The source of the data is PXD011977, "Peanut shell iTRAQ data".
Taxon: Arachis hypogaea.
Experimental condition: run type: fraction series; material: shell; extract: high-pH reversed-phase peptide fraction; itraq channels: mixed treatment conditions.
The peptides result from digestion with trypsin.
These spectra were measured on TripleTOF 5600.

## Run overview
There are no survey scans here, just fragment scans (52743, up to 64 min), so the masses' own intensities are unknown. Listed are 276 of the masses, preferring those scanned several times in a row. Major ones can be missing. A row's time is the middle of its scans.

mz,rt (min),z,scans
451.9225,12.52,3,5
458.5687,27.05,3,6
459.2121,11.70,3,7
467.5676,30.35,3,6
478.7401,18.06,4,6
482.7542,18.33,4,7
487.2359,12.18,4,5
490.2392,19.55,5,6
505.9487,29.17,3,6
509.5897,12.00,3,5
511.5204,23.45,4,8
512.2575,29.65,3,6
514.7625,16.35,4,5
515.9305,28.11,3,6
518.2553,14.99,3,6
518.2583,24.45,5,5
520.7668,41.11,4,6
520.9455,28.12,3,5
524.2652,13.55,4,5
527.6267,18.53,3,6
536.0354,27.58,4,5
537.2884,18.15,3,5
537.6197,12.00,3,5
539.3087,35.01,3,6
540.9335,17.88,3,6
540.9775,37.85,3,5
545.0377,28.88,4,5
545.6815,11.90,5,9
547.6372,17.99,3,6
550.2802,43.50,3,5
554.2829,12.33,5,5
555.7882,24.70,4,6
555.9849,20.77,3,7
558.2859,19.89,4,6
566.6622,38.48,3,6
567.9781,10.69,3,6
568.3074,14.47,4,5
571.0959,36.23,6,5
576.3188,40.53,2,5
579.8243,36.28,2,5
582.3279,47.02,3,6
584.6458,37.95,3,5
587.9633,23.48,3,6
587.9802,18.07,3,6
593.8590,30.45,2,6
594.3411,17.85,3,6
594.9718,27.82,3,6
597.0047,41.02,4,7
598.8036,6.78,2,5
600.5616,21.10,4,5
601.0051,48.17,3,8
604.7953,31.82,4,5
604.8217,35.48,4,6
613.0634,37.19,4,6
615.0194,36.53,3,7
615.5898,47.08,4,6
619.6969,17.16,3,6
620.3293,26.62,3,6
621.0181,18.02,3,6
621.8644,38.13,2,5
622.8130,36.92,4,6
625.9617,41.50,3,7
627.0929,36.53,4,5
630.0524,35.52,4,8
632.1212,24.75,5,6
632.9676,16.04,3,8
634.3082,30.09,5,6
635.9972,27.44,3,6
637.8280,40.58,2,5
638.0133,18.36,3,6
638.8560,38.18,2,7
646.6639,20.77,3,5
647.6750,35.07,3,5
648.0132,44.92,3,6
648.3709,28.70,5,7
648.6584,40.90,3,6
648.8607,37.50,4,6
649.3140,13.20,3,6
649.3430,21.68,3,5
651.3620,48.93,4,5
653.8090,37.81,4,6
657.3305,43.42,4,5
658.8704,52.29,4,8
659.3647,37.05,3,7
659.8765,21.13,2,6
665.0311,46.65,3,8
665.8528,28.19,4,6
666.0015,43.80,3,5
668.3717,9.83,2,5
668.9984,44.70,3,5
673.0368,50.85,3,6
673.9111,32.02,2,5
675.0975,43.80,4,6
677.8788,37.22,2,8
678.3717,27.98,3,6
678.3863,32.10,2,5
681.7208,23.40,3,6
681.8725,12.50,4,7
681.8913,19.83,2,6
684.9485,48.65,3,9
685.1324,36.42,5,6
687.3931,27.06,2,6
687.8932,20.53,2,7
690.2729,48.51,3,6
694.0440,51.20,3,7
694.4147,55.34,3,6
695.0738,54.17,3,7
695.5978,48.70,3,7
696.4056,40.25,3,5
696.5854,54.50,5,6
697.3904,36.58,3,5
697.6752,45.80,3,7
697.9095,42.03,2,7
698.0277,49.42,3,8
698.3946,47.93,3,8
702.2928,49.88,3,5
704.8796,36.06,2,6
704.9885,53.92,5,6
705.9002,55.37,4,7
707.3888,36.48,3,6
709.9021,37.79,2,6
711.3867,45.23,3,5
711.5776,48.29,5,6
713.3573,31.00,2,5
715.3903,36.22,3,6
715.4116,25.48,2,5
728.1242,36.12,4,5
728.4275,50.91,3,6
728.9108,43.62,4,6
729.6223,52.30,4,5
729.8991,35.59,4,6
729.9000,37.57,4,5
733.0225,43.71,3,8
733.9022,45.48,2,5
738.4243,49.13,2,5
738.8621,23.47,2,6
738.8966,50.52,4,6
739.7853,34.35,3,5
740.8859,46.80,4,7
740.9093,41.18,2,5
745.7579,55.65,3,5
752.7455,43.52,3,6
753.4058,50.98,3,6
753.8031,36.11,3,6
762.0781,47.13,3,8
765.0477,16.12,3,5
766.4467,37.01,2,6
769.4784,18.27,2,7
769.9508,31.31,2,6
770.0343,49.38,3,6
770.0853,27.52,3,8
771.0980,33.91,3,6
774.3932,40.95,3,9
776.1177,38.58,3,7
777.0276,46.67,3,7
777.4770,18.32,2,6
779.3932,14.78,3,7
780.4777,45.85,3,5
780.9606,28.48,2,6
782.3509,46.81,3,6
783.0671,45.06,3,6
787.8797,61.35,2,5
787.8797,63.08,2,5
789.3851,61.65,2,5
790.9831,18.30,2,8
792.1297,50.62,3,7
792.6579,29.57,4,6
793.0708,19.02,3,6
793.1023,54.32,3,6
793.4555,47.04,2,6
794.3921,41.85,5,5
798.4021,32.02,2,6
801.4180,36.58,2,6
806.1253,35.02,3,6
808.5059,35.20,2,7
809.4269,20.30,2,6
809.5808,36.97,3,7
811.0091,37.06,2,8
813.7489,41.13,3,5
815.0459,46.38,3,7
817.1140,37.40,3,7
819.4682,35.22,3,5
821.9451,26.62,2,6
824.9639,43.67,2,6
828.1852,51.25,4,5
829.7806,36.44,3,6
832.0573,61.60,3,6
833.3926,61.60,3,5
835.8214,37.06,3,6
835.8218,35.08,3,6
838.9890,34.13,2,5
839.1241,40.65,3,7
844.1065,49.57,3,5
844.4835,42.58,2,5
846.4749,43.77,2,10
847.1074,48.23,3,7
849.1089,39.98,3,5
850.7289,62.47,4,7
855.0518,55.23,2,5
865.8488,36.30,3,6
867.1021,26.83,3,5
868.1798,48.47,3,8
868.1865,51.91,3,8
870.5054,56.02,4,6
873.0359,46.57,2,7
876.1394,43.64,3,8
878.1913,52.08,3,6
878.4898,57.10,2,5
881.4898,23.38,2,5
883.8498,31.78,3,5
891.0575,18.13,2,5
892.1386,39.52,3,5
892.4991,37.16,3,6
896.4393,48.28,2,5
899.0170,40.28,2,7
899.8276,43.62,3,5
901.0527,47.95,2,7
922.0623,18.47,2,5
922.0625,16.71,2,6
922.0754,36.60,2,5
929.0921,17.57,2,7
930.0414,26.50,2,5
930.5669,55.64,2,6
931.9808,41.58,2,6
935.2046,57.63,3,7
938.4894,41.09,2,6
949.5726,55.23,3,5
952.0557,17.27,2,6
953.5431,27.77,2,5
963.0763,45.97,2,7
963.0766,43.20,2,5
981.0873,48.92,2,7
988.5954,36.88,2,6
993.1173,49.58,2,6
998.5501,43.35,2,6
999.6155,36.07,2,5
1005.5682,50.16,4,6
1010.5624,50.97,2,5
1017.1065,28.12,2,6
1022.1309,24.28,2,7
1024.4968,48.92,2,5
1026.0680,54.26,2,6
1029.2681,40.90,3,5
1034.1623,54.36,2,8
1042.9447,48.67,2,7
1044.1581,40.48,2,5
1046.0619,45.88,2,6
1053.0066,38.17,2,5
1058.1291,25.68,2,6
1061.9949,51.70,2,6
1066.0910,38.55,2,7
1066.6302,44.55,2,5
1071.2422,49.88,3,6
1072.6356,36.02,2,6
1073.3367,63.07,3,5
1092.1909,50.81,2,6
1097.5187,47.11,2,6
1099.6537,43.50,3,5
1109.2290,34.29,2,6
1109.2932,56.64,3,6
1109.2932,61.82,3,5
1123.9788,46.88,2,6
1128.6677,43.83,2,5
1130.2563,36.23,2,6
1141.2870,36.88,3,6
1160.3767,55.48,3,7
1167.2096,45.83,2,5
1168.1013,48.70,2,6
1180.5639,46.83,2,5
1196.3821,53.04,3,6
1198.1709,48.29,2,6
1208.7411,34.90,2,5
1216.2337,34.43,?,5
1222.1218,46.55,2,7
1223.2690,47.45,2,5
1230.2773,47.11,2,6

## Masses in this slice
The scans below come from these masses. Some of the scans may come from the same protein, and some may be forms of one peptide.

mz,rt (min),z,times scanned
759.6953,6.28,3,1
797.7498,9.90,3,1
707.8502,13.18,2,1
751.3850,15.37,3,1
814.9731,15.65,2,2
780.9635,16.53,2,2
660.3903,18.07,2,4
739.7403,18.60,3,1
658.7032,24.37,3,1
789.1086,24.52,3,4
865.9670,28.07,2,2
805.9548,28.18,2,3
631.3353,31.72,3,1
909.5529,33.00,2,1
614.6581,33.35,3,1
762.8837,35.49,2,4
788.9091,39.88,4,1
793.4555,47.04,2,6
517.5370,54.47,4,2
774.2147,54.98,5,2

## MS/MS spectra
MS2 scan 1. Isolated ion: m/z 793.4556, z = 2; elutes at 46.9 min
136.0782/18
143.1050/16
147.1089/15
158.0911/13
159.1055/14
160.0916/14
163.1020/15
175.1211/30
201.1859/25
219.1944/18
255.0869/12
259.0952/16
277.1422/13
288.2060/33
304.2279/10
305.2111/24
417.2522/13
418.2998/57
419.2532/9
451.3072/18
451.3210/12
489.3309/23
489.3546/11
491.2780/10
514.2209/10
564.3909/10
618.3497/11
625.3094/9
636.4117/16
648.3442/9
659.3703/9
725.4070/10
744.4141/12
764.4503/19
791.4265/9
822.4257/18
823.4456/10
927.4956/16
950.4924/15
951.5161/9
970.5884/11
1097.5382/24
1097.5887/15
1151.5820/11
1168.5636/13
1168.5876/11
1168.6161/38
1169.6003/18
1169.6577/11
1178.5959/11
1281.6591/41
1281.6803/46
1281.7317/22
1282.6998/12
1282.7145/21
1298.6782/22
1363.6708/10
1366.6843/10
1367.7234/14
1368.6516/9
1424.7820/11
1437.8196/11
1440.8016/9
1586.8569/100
Top candidate: (itraq8)-LAFQYLEELR
Estimated confidence: confident
Ion assignments: 136.0782: immonium Y, 158.0911: y_1-NH3, 175.1211: y_1, 288.2060: y_2, 305.2111: tag ion, 417.2522: y_3, 418.2998: b_1, 489.3309: b_2, 636.4117: b_3, 659.3703: y_5, 764.4503: b_4, 822.4257: y_6, 950.4924: y_7, 1151.5820: y_9-NH3, 1168.5876: y_9, 1169.6577: b_7, 1281.6591: b_8-NH3, 1298.6782: b_8

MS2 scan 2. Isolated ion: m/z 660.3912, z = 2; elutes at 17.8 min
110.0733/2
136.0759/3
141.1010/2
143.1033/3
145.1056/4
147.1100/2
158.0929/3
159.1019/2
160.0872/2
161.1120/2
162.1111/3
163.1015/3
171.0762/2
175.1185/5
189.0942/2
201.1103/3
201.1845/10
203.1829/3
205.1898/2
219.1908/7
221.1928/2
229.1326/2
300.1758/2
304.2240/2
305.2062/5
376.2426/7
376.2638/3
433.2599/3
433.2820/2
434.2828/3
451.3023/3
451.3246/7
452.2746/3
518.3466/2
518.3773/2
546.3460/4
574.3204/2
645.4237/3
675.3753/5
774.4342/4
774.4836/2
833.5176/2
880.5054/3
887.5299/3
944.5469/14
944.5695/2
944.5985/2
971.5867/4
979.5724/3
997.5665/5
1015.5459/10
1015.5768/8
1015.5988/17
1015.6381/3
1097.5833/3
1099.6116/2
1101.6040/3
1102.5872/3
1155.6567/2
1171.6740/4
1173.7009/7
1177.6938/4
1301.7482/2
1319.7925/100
Top candidate: (itraq8)-AGIVTSLQAR
Estimated confidence: confident
Ion assignments: 158.0929: y_1-NH3, 175.1185: y_1, 229.1326: y_2-NH3, 376.2426: b_1, 546.3460: b_3, 574.3204: y_5, 645.4237: b_4, 675.3753: y_6, 774.4342: y_7, 833.5176: b_6, 887.5299: y_8, 944.5469: y_9, 1319.7925: precursor

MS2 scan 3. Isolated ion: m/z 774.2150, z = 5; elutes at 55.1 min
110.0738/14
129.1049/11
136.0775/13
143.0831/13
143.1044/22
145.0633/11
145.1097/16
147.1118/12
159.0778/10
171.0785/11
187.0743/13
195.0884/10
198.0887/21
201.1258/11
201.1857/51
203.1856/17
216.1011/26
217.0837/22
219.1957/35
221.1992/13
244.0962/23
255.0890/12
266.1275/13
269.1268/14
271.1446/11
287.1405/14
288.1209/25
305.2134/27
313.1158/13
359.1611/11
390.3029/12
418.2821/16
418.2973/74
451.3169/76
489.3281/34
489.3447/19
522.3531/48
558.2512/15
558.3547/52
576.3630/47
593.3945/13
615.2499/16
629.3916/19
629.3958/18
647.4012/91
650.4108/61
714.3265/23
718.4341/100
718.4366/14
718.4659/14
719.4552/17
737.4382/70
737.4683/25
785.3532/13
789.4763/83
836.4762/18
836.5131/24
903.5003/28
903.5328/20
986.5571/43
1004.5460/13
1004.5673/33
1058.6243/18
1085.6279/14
Top candidate: (itraq8)-LASAAANTVTDAAEAVGHAGYEVGADASGVVSGAAK(itraq8)
Estimated confidence: probable
Ion assignments: 110.0738: immonium H, 136.0775: immonium Y, 159.0778: int. AS, 195.0884: int. GH, 288.1209: int. TDA, 305.2134: tag ion, 390.3029: a_1, 418.2973: b_1, 451.3169: y_1, 489.3281: b_2, 522.3531: y_2, 558.3547: b_3-H2O, 576.3630: b_3, 593.3945: y_3, 629.3916: b_4-H2O, 647.4012: b_4, 650.4108: y_4, 718.4366: b_5, 737.4382: y_5, 789.4763: b_6, 836.5131: y_6, 986.5571: b_8-H2O, 1004.5673: b_8, 1085.6279: b_9-H2O

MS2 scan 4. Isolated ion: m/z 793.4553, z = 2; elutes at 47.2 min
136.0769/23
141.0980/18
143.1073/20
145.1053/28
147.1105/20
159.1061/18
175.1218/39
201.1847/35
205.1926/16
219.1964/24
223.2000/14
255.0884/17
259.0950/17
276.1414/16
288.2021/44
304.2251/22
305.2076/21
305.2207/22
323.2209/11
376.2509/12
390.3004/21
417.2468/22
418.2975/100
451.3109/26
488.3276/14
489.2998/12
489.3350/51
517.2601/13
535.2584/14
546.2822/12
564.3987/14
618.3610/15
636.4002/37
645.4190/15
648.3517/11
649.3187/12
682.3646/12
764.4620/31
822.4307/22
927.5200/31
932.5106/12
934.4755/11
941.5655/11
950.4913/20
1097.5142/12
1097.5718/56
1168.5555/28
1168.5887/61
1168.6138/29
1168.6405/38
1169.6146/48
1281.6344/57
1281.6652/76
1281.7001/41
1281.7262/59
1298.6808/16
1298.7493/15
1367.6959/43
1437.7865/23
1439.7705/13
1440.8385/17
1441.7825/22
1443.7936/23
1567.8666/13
The same precursor as scan 1 and at about the same time. The peaks in common include scan 1's b_4, b_8, y_1, y_2, y_3, y_6, y_7 and y_9.
Top candidate: (itraq8)-LAFQYLEELR
Estimated confidence: confident
Ion assignments: 136.0769: immonium Y, 175.1218: y_1, 288.2021: y_2, 390.3004: a_1, 417.2468: y_3, 418.2975: b_1, 489.3350: b_2, 546.2822: y_4, 636.4002: b_3, 764.4620: b_4, 822.4307: y_6, 927.5200: b_5, 950.4913: y_7, 1097.5718: y_8, 1168.5887: y_9, 1281.6652: b_8-NH3, 1298.6808: b_8

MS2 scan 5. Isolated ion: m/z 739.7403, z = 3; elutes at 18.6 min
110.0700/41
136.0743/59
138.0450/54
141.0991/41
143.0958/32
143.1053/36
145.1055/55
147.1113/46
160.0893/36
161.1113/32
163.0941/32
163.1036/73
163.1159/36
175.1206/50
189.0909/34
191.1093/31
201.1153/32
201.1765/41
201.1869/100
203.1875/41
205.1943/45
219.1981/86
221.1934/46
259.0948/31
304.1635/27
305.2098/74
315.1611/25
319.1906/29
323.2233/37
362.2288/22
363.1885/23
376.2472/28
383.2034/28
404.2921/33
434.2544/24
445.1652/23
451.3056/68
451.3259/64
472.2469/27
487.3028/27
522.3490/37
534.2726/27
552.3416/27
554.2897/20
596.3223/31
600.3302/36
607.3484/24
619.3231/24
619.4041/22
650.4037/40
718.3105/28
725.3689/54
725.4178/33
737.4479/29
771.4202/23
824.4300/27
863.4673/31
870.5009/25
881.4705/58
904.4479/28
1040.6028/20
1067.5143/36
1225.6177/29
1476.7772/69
Against scan 3, this peptide measures about 1649.84 Da lighter. Shared peaks include scan 3's y_1, y_2, y_4 and y_5.
Top candidate: (itraq8)-AGYEVGADASGVVSGAAK(itraq8)
Estimated confidence: confident
Ion assignments: 136.0743: immonium Y, 305.2098: tag ion, 315.1611: int. ASGV, 376.2472: b_1, 451.3259: y_1, 522.3490: y_2, 596.3223: b_3, 650.4037: y_4, 725.3689: b_4, 737.4479: y_5, 824.4300: b_5, 863.4673: b_6-H2O, 881.4705: b_6, 1067.5143: b_8, 1225.6177: b_10

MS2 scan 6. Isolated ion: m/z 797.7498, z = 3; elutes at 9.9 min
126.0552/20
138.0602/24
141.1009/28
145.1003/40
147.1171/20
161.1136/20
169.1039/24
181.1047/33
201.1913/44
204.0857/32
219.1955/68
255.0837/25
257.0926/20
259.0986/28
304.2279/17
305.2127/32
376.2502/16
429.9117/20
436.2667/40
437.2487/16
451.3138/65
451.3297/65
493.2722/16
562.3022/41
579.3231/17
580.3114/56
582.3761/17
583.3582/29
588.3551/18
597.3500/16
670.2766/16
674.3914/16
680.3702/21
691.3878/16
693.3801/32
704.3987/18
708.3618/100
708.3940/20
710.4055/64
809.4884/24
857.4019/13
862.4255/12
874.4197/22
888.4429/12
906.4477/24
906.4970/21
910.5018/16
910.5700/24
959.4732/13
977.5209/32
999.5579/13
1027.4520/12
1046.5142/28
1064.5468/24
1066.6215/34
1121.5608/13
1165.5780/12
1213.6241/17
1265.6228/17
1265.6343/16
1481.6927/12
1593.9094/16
Top candidate: (itraq8)-MGSQPTASNSSETVQMK(itraq8)
Estimated confidence: confident
Ion assignments: 305.2127: tag ion, 451.3138: y_1, 493.2722: b_2, 562.3022: b_3-H2O, 580.3114: b_3, 680.3702: a_4, 693.3801: y_3-NH3, 708.3618: b_4, 710.4055: y_3, 809.4884: y_4, 888.4429: b_6-H2O, 906.4477: b_6, 959.4732: b_7-H2O, 977.5209: b_7, 1046.5142: b_8-H2O, 1064.5468: b_8, 1213.6241: y_8, 1265.6228: b_10, 1481.6927: b_12

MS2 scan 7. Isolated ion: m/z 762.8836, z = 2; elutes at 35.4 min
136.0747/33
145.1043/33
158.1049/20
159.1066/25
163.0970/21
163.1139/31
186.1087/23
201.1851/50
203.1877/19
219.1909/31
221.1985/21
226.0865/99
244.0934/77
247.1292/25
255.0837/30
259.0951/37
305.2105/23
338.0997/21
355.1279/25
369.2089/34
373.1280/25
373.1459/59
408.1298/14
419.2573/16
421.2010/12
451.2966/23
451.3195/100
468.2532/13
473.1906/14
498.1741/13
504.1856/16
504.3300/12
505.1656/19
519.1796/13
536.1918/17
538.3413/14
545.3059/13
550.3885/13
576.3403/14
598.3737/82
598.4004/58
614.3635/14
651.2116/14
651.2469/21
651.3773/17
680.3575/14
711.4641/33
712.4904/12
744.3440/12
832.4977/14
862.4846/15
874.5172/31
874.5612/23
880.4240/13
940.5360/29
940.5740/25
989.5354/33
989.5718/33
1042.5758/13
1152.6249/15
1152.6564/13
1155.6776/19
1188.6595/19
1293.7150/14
Top candidate: (ac)-SNEYDYLFK(itraq8)
Estimated confidence: confident
Ion assignments: 136.0747: immonium Y, 226.0865: b_2-H2O, 244.0934: b_2, 305.2105: tag ion, 355.1279: b_3-H2O, 373.1280: b_3, 451.3195: y_1, 519.1796: b_4-NH3, 536.1918: b_4, 711.4641: y_3, 874.5172: y_4, 989.5718: y_5, 1152.6249: y_6

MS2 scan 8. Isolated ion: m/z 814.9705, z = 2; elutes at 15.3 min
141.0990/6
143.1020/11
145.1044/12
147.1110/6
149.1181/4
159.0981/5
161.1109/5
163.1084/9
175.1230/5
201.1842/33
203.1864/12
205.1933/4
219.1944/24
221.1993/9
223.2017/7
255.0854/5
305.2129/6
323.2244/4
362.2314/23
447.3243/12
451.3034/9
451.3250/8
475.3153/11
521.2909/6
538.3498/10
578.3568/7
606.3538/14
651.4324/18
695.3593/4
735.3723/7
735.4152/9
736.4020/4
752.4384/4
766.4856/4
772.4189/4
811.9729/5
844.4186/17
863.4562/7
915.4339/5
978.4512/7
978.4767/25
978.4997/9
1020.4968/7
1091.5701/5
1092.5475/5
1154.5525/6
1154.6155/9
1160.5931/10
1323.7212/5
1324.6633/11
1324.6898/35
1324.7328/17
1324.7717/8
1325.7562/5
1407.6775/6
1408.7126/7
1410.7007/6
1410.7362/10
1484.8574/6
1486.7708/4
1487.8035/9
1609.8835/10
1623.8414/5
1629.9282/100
Top candidate: (itraq8)-GLMEQDLSK(itraq8)
Estimated confidence: confident
Ion assignments: 305.2129: tag ion, 362.2314: b_1, 447.3243: a_2, 451.3250: y_1, 475.3153: b_2, 538.3498: y_2, 578.3568: a_3, 606.3538: b_3, 651.4324: y_3, 735.4152: b_4, 863.4562: b_5, 978.4767: b_6, 1091.5701: b_7, 1154.6155: y_7, 1160.5931: b_8-H2O

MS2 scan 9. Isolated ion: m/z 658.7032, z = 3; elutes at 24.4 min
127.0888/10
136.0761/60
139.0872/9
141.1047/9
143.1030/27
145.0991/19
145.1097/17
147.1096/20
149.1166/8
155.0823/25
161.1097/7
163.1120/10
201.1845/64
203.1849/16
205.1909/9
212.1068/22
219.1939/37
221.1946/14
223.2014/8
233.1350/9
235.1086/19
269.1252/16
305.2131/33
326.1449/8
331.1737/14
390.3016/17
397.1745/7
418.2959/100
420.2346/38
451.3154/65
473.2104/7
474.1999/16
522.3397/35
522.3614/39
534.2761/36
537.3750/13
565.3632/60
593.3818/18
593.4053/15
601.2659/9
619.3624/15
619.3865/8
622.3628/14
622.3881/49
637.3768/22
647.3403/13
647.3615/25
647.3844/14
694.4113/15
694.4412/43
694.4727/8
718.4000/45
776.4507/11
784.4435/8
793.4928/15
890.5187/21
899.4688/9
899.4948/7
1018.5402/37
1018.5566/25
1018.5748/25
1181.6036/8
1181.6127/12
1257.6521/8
Top candidate: (itraq8)-IFGPGNQYVTAAK(itraq8)
Estimated confidence: confident
Ion assignments: 136.0761: immonium Y, 269.1252: int. PGN, 305.2131: tag ion, 326.1449: int. GPGN, 390.3016: a_1, 418.2959: b_1, 451.3154: y_1, 522.3614: y_2, 537.3750: a_2, 565.3632: b_2, 593.3818: y_3, 622.3881: b_3, 694.4412: y_4, 776.4507: b_5, 793.4928: y_5, 890.5187: b_6, 1018.5566: b_7, 1181.6127: b_8

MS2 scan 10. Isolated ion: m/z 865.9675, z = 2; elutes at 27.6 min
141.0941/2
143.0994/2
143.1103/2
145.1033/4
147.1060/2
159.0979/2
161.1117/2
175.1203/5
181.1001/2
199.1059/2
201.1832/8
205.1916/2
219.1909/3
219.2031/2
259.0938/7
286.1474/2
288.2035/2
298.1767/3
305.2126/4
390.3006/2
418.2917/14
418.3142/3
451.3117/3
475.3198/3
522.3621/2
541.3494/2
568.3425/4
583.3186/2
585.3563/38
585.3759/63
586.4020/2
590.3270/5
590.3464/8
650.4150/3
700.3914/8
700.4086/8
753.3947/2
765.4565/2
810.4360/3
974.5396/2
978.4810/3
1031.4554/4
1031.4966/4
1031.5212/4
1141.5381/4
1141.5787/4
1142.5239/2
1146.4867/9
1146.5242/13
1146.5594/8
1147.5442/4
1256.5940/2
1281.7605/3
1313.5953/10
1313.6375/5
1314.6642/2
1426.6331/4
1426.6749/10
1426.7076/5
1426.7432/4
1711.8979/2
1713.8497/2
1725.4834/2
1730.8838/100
Top candidate: (itraq8)-LGDYYDDPTVLR
Estimated confidence: confident
Ion assignments: 175.1203: y_1, 288.2035: y_2, 298.1767: int. PTV, 305.2126: tag ion, 390.3006: a_1, 418.2917: b_1, 475.3198: b_2, 568.3425: y_5-NH3, 585.3759: y_5, 590.3464: b_3, 700.3914: y_6, 753.3947: b_4, 978.4810: y_8, 1031.4966: b_6, 1141.5381: y_9, 1146.5242: b_7, 1256.5940: y_10, 1313.5953: y_11, 1730.8838: precursor

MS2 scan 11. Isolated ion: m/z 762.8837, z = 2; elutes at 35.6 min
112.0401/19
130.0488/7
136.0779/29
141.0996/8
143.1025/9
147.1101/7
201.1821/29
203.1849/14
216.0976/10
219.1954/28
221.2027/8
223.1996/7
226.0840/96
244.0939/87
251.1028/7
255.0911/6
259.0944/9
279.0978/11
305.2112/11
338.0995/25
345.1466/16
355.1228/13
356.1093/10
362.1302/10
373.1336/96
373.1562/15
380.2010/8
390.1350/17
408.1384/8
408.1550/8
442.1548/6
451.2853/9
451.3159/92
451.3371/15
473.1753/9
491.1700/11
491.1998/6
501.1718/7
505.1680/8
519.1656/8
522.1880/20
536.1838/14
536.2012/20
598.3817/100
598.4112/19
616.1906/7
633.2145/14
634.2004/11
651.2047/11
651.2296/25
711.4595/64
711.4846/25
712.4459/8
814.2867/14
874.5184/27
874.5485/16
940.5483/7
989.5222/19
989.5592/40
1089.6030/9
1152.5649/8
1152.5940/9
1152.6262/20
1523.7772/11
The same precursor as scan 7 and at about the same time. Shared peaks include scan 7's b_2, b_3, b_4, y_1, y_3, y_5 and y_6.
Top candidate: (ac)-SNEYDYLFK(itraq8)
Estimated confidence: confident
Ion assignments: 130.0488: b_1, 136.0779: immonium Y, 216.0976: a_2, 226.0840: b_2-H2O, 244.0939: b_2, 251.1028: int. YD-CO, 279.0978: int. YD, 305.2112: tag ion, 345.1466: a_3, 355.1228: b_3-H2O, 356.1093: b_3-NH3, 373.1336: b_3, 408.1384: int. EYD, 451.3159: y_1, 519.1656: b_4-NH3, 536.2012: b_4, 598.3817: y_2, 633.2145: b_5-H2O, 634.2004: b_5-NH3, 651.2296: b_5, 711.4595: y_3, 814.2867: b_6, 874.5485: y_4, 989.5592: y_5, 1152.6262: y_6

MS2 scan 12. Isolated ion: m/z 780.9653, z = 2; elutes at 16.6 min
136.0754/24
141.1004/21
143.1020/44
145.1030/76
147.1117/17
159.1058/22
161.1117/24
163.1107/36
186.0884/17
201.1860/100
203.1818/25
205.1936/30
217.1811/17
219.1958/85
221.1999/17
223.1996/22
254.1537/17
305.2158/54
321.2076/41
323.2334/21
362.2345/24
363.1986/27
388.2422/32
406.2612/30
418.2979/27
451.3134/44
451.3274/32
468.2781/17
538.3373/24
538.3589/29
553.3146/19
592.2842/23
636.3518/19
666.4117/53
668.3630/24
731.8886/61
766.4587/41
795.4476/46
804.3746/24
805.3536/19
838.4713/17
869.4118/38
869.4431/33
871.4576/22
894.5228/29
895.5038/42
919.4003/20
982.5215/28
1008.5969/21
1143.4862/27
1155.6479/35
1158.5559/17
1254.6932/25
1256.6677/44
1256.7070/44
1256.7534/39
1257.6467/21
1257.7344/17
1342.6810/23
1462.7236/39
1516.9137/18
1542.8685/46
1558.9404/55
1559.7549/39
Top candidate: (itraq8)-TFIEVESK(itraq8)
Estimated confidence: confident
Ion assignments: 406.2612: b_1, 451.3134: y_1, 538.3589: y_2, 666.4117: b_3, 766.4587: y_4, 795.4476: b_4, 894.5228: b_5, 895.5038: y_5, 1008.5969: y_6, 1155.6479: y_7

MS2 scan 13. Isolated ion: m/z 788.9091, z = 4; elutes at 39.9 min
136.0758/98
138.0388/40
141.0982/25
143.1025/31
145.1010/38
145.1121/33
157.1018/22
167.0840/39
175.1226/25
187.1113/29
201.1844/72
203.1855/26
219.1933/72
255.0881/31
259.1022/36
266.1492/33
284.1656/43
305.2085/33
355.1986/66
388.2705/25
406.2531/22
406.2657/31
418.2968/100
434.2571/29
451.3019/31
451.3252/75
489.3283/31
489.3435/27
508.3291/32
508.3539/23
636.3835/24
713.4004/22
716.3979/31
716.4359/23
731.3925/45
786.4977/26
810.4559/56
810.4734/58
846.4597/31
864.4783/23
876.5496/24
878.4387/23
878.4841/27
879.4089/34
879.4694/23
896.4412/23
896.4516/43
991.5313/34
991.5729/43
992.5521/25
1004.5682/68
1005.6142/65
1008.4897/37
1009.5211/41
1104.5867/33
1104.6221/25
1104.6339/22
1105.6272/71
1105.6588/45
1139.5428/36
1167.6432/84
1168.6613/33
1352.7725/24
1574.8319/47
Top candidate: (itraq8)-EYNQGLVEDEDATVFTQVPFDK(itraq8)
Estimated confidence: probable
Ion assignments: 136.0758: immonium Y, 406.2657: a_1, 434.2571: b_1, 451.3252: y_1, 713.4004: y_3, 810.4734: y_4, 878.4387: b_5-H2O, 879.4089: b_5-NH3, 896.4412: b_5, 991.5313: b_6-H2O, 1009.5211: b_6

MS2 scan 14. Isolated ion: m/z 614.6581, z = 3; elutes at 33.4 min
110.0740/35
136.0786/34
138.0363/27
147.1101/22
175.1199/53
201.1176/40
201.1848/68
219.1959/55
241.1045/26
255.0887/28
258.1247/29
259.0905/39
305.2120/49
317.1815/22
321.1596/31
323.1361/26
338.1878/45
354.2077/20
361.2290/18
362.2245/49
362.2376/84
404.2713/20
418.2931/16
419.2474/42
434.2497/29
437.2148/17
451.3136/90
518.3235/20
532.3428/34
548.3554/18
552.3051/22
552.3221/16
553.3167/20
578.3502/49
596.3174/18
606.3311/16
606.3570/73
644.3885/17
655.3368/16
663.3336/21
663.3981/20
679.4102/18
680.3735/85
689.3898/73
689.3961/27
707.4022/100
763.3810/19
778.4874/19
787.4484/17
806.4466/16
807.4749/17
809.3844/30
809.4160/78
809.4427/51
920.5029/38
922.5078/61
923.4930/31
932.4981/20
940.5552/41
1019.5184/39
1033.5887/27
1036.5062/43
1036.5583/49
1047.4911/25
Top candidate: (itraq8)-GPFTVNIEQTIYR
Estimated confidence: confident
Ion assignments: 136.0786: immonium Y, 175.1199: y_1, 305.2120: tag ion, 321.1596: y_2-NH3, 338.1878: y_2, 362.2376: b_1, 552.3221: y_4, 578.3502: a_3, 606.3570: b_3, 663.3336: y_5-NH3, 679.4102: a_4, 680.3735: y_5, 689.3898: b_4-H2O, 707.4022: b_4, 809.4160: y_6, 920.5029: b_6, 922.5078: y_7, 1019.5184: y_8-NH3, 1033.5887: b_7, 1036.5583: y_8

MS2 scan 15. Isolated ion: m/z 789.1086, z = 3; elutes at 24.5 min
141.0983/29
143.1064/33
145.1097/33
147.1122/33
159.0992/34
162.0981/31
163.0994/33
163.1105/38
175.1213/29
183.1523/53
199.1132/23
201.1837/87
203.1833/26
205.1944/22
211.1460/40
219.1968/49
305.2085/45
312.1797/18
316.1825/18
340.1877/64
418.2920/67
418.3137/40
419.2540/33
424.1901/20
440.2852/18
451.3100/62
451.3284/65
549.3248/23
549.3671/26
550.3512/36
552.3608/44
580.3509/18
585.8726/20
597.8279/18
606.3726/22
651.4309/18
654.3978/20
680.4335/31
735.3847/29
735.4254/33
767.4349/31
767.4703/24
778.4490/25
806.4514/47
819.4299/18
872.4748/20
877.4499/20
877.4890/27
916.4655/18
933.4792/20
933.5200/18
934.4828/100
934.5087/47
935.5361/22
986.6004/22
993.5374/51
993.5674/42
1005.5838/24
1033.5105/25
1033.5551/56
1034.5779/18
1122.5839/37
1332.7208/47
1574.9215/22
Top candidate: (itraq8)-LMGEAAGVPIEPESQTK(itraq8)
Estimated confidence: confident
Ion assignments: 305.2085: tag ion, 418.2920: b_1, 451.3100: y_1, 549.3248: b_2, 552.3608: y_2, 680.4335: y_3, 735.3847: b_4, 767.4703: y_4, 806.4514: b_5, 877.4890: b_6, 916.4655: b_7-H2O, 934.5087: b_7, 993.5374: y_6, 1033.5551: b_8, 1122.5839: y_7, 1332.7208: y_9

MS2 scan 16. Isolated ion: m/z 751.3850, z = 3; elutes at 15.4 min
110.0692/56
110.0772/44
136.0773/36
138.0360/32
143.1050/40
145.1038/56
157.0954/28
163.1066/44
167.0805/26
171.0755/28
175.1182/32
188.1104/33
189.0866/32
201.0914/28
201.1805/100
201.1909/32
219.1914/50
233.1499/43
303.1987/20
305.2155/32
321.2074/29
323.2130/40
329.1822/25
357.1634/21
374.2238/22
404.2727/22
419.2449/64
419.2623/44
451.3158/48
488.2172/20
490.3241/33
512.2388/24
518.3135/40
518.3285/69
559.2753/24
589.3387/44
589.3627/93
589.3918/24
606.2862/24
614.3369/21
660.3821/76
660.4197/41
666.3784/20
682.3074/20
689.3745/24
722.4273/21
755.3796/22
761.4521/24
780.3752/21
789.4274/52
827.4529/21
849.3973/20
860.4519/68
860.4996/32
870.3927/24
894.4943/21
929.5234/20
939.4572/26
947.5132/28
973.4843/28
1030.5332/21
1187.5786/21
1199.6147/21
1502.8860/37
Top candidate: (itraq8)-NVAAEASTSTSSSHLSANTL
Estimated confidence: probable
Ion assignments: 110.0692: immonium H, 233.1499: y_2, 305.2155: tag ion, 329.1822: y_3-H2O, 419.2623: b_1, 490.3241: a_2, 518.3285: b_2, 559.2753: y_11^2+, 589.3627: b_3, 761.4521: a_5, 789.4274: b_5, 947.5132: b_7, 1030.5332: b_8-H2O

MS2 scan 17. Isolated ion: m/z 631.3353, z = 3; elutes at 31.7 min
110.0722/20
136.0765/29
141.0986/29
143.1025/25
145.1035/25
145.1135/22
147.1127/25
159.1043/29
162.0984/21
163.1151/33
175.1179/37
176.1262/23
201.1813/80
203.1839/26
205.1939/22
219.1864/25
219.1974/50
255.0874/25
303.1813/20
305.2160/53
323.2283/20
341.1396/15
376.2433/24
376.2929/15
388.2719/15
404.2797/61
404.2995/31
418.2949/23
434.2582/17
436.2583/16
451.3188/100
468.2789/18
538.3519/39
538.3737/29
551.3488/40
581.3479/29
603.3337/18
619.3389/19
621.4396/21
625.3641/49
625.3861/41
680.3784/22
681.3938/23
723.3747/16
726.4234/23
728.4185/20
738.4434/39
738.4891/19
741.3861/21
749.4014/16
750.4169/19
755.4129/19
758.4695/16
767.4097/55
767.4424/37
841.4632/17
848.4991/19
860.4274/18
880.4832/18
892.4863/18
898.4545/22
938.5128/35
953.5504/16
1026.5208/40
Top candidate: (itraq8)-VFESMQQLSSK(itraq8)
Estimated confidence: confident
Ion assignments: 376.2929: a_1, 404.2797: b_1, 451.3188: y_1, 538.3519: y_2, 551.3488: b_2, 625.3861: y_3, 749.4014: b_4-H2O, 767.4097: b_4, 848.4991: y_5-H2O, 898.4545: b_5, 1026.5208: b_6

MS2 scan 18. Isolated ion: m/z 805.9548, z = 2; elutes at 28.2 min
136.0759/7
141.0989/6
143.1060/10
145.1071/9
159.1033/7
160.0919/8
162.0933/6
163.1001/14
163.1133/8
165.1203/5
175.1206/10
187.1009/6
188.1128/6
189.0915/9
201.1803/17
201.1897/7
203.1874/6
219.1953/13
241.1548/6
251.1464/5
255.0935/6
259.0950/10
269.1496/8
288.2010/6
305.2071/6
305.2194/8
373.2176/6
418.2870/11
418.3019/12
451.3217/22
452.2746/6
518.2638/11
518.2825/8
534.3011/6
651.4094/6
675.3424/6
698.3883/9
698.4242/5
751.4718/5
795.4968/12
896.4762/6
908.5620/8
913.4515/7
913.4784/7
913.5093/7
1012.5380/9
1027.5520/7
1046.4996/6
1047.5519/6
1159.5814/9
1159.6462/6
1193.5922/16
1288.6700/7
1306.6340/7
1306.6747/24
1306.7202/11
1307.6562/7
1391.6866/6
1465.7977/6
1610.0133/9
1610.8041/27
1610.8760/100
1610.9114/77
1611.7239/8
Top candidate: (itraq8)-LFSVVQDQQSR
Estimated confidence: probable
Ion assignments: 175.1206: y_1, 418.3019: b_1, 518.2638: y_4, 751.4718: b_4, 1193.5922: y_10

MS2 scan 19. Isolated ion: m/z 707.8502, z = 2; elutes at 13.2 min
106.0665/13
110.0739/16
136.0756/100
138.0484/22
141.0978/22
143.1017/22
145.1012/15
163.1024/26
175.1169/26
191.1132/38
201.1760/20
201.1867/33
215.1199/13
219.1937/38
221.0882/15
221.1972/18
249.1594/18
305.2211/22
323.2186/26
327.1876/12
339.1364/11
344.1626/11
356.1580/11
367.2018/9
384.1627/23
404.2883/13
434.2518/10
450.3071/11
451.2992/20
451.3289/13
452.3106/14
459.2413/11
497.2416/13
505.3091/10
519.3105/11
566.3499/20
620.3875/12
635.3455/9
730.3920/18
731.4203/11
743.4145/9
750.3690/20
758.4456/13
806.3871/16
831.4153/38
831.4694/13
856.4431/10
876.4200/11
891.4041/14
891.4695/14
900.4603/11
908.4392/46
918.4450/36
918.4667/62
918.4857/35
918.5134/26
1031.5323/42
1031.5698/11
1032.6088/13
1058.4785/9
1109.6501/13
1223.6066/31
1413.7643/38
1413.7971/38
Top candidate: YGYLSTENAAAVR
Estimated confidence: confident
Ion assignments: 136.0756: immonium Y, 175.1169: y_1, 221.0882: b_2, 356.1580: a_3, 384.1627: b_3, 497.2416: b_4, 730.3920: y_7, 831.4153: y_8, 900.4603: y_9-H2O, 918.4667: y_9, 1031.5323: y_10

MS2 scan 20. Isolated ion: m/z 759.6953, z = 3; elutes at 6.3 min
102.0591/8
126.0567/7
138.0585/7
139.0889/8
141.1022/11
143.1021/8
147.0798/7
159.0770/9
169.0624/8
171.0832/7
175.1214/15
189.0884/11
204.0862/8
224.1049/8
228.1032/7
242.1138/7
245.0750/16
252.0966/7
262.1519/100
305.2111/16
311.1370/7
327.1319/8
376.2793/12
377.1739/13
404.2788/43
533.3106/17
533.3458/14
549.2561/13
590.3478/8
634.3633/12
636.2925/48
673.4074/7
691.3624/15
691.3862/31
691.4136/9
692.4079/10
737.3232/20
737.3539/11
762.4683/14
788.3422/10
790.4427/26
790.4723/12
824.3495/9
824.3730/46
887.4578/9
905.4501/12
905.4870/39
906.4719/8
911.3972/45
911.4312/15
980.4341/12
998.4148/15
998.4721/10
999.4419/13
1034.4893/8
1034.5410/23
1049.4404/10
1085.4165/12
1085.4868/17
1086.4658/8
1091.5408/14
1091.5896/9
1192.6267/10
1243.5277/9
Top candidate: (itraq8)-VETGVDEGTSSSSTSTADSR
Estimated confidence: confident
Ion assignments: 159.0770: int. TG, 175.1214: y_1, 189.0884: int. TS, 245.0750: int. DE, 262.1519: y_2, 305.2111: tag ion, 376.2793: a_1, 377.1739: y_3, 404.2788: b_1, 549.2561: y_5, 634.3633: b_3, 636.2925: y_6, 691.3862: b_4, 737.3539: y_7, 762.4683: a_5, 790.4723: b_5, 824.3730: y_8, 905.4870: b_6, 911.3972: y_9, 980.4341: y_10-H2O, 1034.5410: b_7, 1085.4868: y_11, 1091.5408: b_8, 1243.5277: y_13

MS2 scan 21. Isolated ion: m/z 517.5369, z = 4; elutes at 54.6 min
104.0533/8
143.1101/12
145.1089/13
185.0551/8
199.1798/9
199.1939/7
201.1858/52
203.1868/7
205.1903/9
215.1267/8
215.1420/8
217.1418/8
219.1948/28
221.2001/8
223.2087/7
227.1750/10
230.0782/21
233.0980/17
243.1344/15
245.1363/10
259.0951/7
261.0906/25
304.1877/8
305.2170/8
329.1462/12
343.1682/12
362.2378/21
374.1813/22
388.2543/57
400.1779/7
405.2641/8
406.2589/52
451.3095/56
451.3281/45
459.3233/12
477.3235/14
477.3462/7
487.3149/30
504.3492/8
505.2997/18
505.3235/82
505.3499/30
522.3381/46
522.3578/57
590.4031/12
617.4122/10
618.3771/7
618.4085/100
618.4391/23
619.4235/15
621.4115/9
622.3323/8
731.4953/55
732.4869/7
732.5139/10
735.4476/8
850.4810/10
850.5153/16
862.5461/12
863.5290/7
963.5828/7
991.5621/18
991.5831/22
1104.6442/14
Top candidate: no confident match

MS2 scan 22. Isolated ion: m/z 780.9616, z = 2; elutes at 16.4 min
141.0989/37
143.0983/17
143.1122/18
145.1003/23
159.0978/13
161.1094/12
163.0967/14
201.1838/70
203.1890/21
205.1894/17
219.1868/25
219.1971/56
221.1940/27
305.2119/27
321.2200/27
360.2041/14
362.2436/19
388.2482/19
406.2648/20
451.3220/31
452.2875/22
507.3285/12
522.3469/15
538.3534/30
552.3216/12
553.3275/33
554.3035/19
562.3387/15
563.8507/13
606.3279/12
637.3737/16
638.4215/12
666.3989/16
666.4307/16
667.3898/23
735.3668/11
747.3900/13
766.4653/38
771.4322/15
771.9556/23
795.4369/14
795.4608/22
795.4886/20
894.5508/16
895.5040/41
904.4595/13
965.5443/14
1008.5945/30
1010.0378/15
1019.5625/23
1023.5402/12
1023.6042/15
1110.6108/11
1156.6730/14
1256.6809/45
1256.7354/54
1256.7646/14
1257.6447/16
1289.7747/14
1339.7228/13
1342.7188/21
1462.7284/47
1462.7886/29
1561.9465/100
Same precursor as scan 12 and at about the same time. The peaks in common include scan 12's b_1, b_4, y_1, y_2, y_4, y_5 and y_6.
Top candidate: (itraq8)-TFIEVESK(itraq8)
Estimated confidence: confident
Ion assignments: 305.2119: tag ion, 406.2648: b_1, 451.3220: y_1, 538.3534: y_2, 553.3275: b_2, 638.4215: a_3, 667.3898: y_3, 766.4653: y_4, 771.9556: precursor-H2O^2+, 795.4608: b_4, 895.5040: y_5, 1008.5945: y_6, 1110.6108: b_7

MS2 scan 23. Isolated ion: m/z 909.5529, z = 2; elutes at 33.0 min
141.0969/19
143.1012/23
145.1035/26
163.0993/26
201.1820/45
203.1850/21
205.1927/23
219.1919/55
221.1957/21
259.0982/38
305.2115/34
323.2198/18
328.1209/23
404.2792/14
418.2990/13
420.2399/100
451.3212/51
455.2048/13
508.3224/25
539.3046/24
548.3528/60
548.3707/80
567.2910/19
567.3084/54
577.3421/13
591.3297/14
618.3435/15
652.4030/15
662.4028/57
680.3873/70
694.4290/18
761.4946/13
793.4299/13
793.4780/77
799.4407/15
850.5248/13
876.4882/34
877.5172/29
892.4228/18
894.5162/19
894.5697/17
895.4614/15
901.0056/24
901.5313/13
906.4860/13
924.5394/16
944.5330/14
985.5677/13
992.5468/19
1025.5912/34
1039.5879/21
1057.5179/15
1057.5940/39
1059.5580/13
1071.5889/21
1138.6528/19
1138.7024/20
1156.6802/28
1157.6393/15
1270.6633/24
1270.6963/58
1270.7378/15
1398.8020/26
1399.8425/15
Top candidate: (itraq8)-DFLLTYVNPK(itraq8)
Estimated confidence: confident
Ion assignments: 305.2115: tag ion, 420.2399: b_1, 451.3212: y_1, 539.3046: a_2, 548.3707: y_2, 567.3084: b_2, 652.4030: a_3, 662.4028: y_3, 680.3873: b_3, 761.4946: y_4, 793.4780: b_4, 894.5162: b_5, 901.0056: precursor-NH3^2+, 924.5394: y_5, 1025.5912: y_6, 1039.5879: b_6-H2O, 1057.5940: b_6, 1138.6528: b_7-H2O, 1270.6963: b_8, 1398.8020: y_9

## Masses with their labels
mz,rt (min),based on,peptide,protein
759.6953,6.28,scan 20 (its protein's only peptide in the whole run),(itraq8)-VETGVDEGTSSSSTSTADSR,RING-type E3 ubiquitin transferase (A0A445ET05) (rests on one peptide)
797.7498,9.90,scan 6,(itraq8)-MGSQPTASNSSETVQMK(itraq8),Ras-related protein (A0A445DJU2)
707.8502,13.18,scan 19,YGYLSTENAAAVR,Acyl-coenzyme A oxidase (A0A445DZS7)
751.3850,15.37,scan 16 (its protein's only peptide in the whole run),(itraq8)-NVAAEASTSTSSSHLSANTL,CUE domain-containing protein (A0A444XYA2) (rests on one peptide)
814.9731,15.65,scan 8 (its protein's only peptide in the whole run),(itraq8)-GLMEQDLSK(itraq8),protein-synthesizing GTPase (A0A445DP66) (rests on one peptide)
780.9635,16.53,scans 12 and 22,(itraq8)-TFIEVESK(itraq8),Acyl-coenzyme A oxidase (A0A445DZS7)
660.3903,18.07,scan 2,(itraq8)-AGIVTSLQAR,DNA replication licensing factor MCM2 (A0A445EM19)
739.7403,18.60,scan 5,(itraq8)-AGYEVGADASGVVSGAAK(itraq8),Uncharacterized protein (A0A6B9VBK0)
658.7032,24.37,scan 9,(itraq8)-IFGPGNQYVTAAK(itraq8),"Histidinol dehydrogenase, chloroplastic (A0A444WPM8)"
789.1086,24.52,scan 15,(itraq8)-LMGEAAGVPIEPESQTK(itraq8),phosphomevalonate kinase (A0A445CAU7)
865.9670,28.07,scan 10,(itraq8)-LGDYYDDPTVLR,Uncharacterized protein (A0A444YGD3)
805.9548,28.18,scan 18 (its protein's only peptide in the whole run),(itraq8)-LFSVVQDQQSR,Uncharacterized protein (A0A445EX65) (rests on one peptide)
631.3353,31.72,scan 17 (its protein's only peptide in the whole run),(itraq8)-VFESMQQLSSK(itraq8),Hyaluronan/mRNA-binding protein domain-containing protein (A0A444XTS4) (rests on one peptide)
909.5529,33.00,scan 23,(itraq8)-DFLLTYVNPK(itraq8),DNA replication licensing factor MCM2 (A0A445EM19)
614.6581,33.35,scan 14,(itraq8)-GPFTVNIEQTIYR,DNA replication licensing factor MCM2 (A0A445EM19)
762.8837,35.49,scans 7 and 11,(ac)-SNEYDYLFK(itraq8),Ras-related protein (A0A445DJU2)
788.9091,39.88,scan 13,(itraq8)-EYNQGLVEDEDATVFTQVPFDK(itraq8),Uncharacterized protein (A0A444YGD3)
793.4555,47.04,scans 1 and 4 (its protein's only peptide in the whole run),(itraq8)-LAFQYLEELR,25.3 kDa vesicle transport protein (A0A444X7K5) (rests on one peptide)
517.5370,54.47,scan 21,no label,-
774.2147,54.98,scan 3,(itraq8)-LASAAANTVTDAAEAVGHAGYEVGADASGVVSGAAK(itraq8),Uncharacterized protein (A0A6B9VBK0)

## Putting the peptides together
- Scans 2, 14 and 23: 3 peptides of DNA replication licensing factor MCM2 (Ahy_A01g001093, A0A445EM19). These scans cover residues 225-234, 386-398 and 641-650 of its 936 residues.
- Scans 3 and 5: 2 peptides of Uncharacterized protein (DS421_19g665770, A0A6B9VBK0). These scans cover residues 8-43 of its 155 residues.
- Scans 6, 7 and 11: 2 peptides of Ras-related protein (Ahy_A04g021264, A0A445DJU2). These scans cover residues 2-10 and 210-226 of its 238 residues.
- Scans 10 and 13: 2 peptides of Uncharacterized protein (Ahy_B06g079855, A0A444YGD3). These scans cover residues 144-165 and 478-489 of its 786 residues.
- Scans 12, 19 and 22: 2 peptides of Acyl-coenzyme A oxidase (Ahy_A03g015158, A0A445DZS7). These scans cover residues 584-591 and 622-634 of its 680 residues.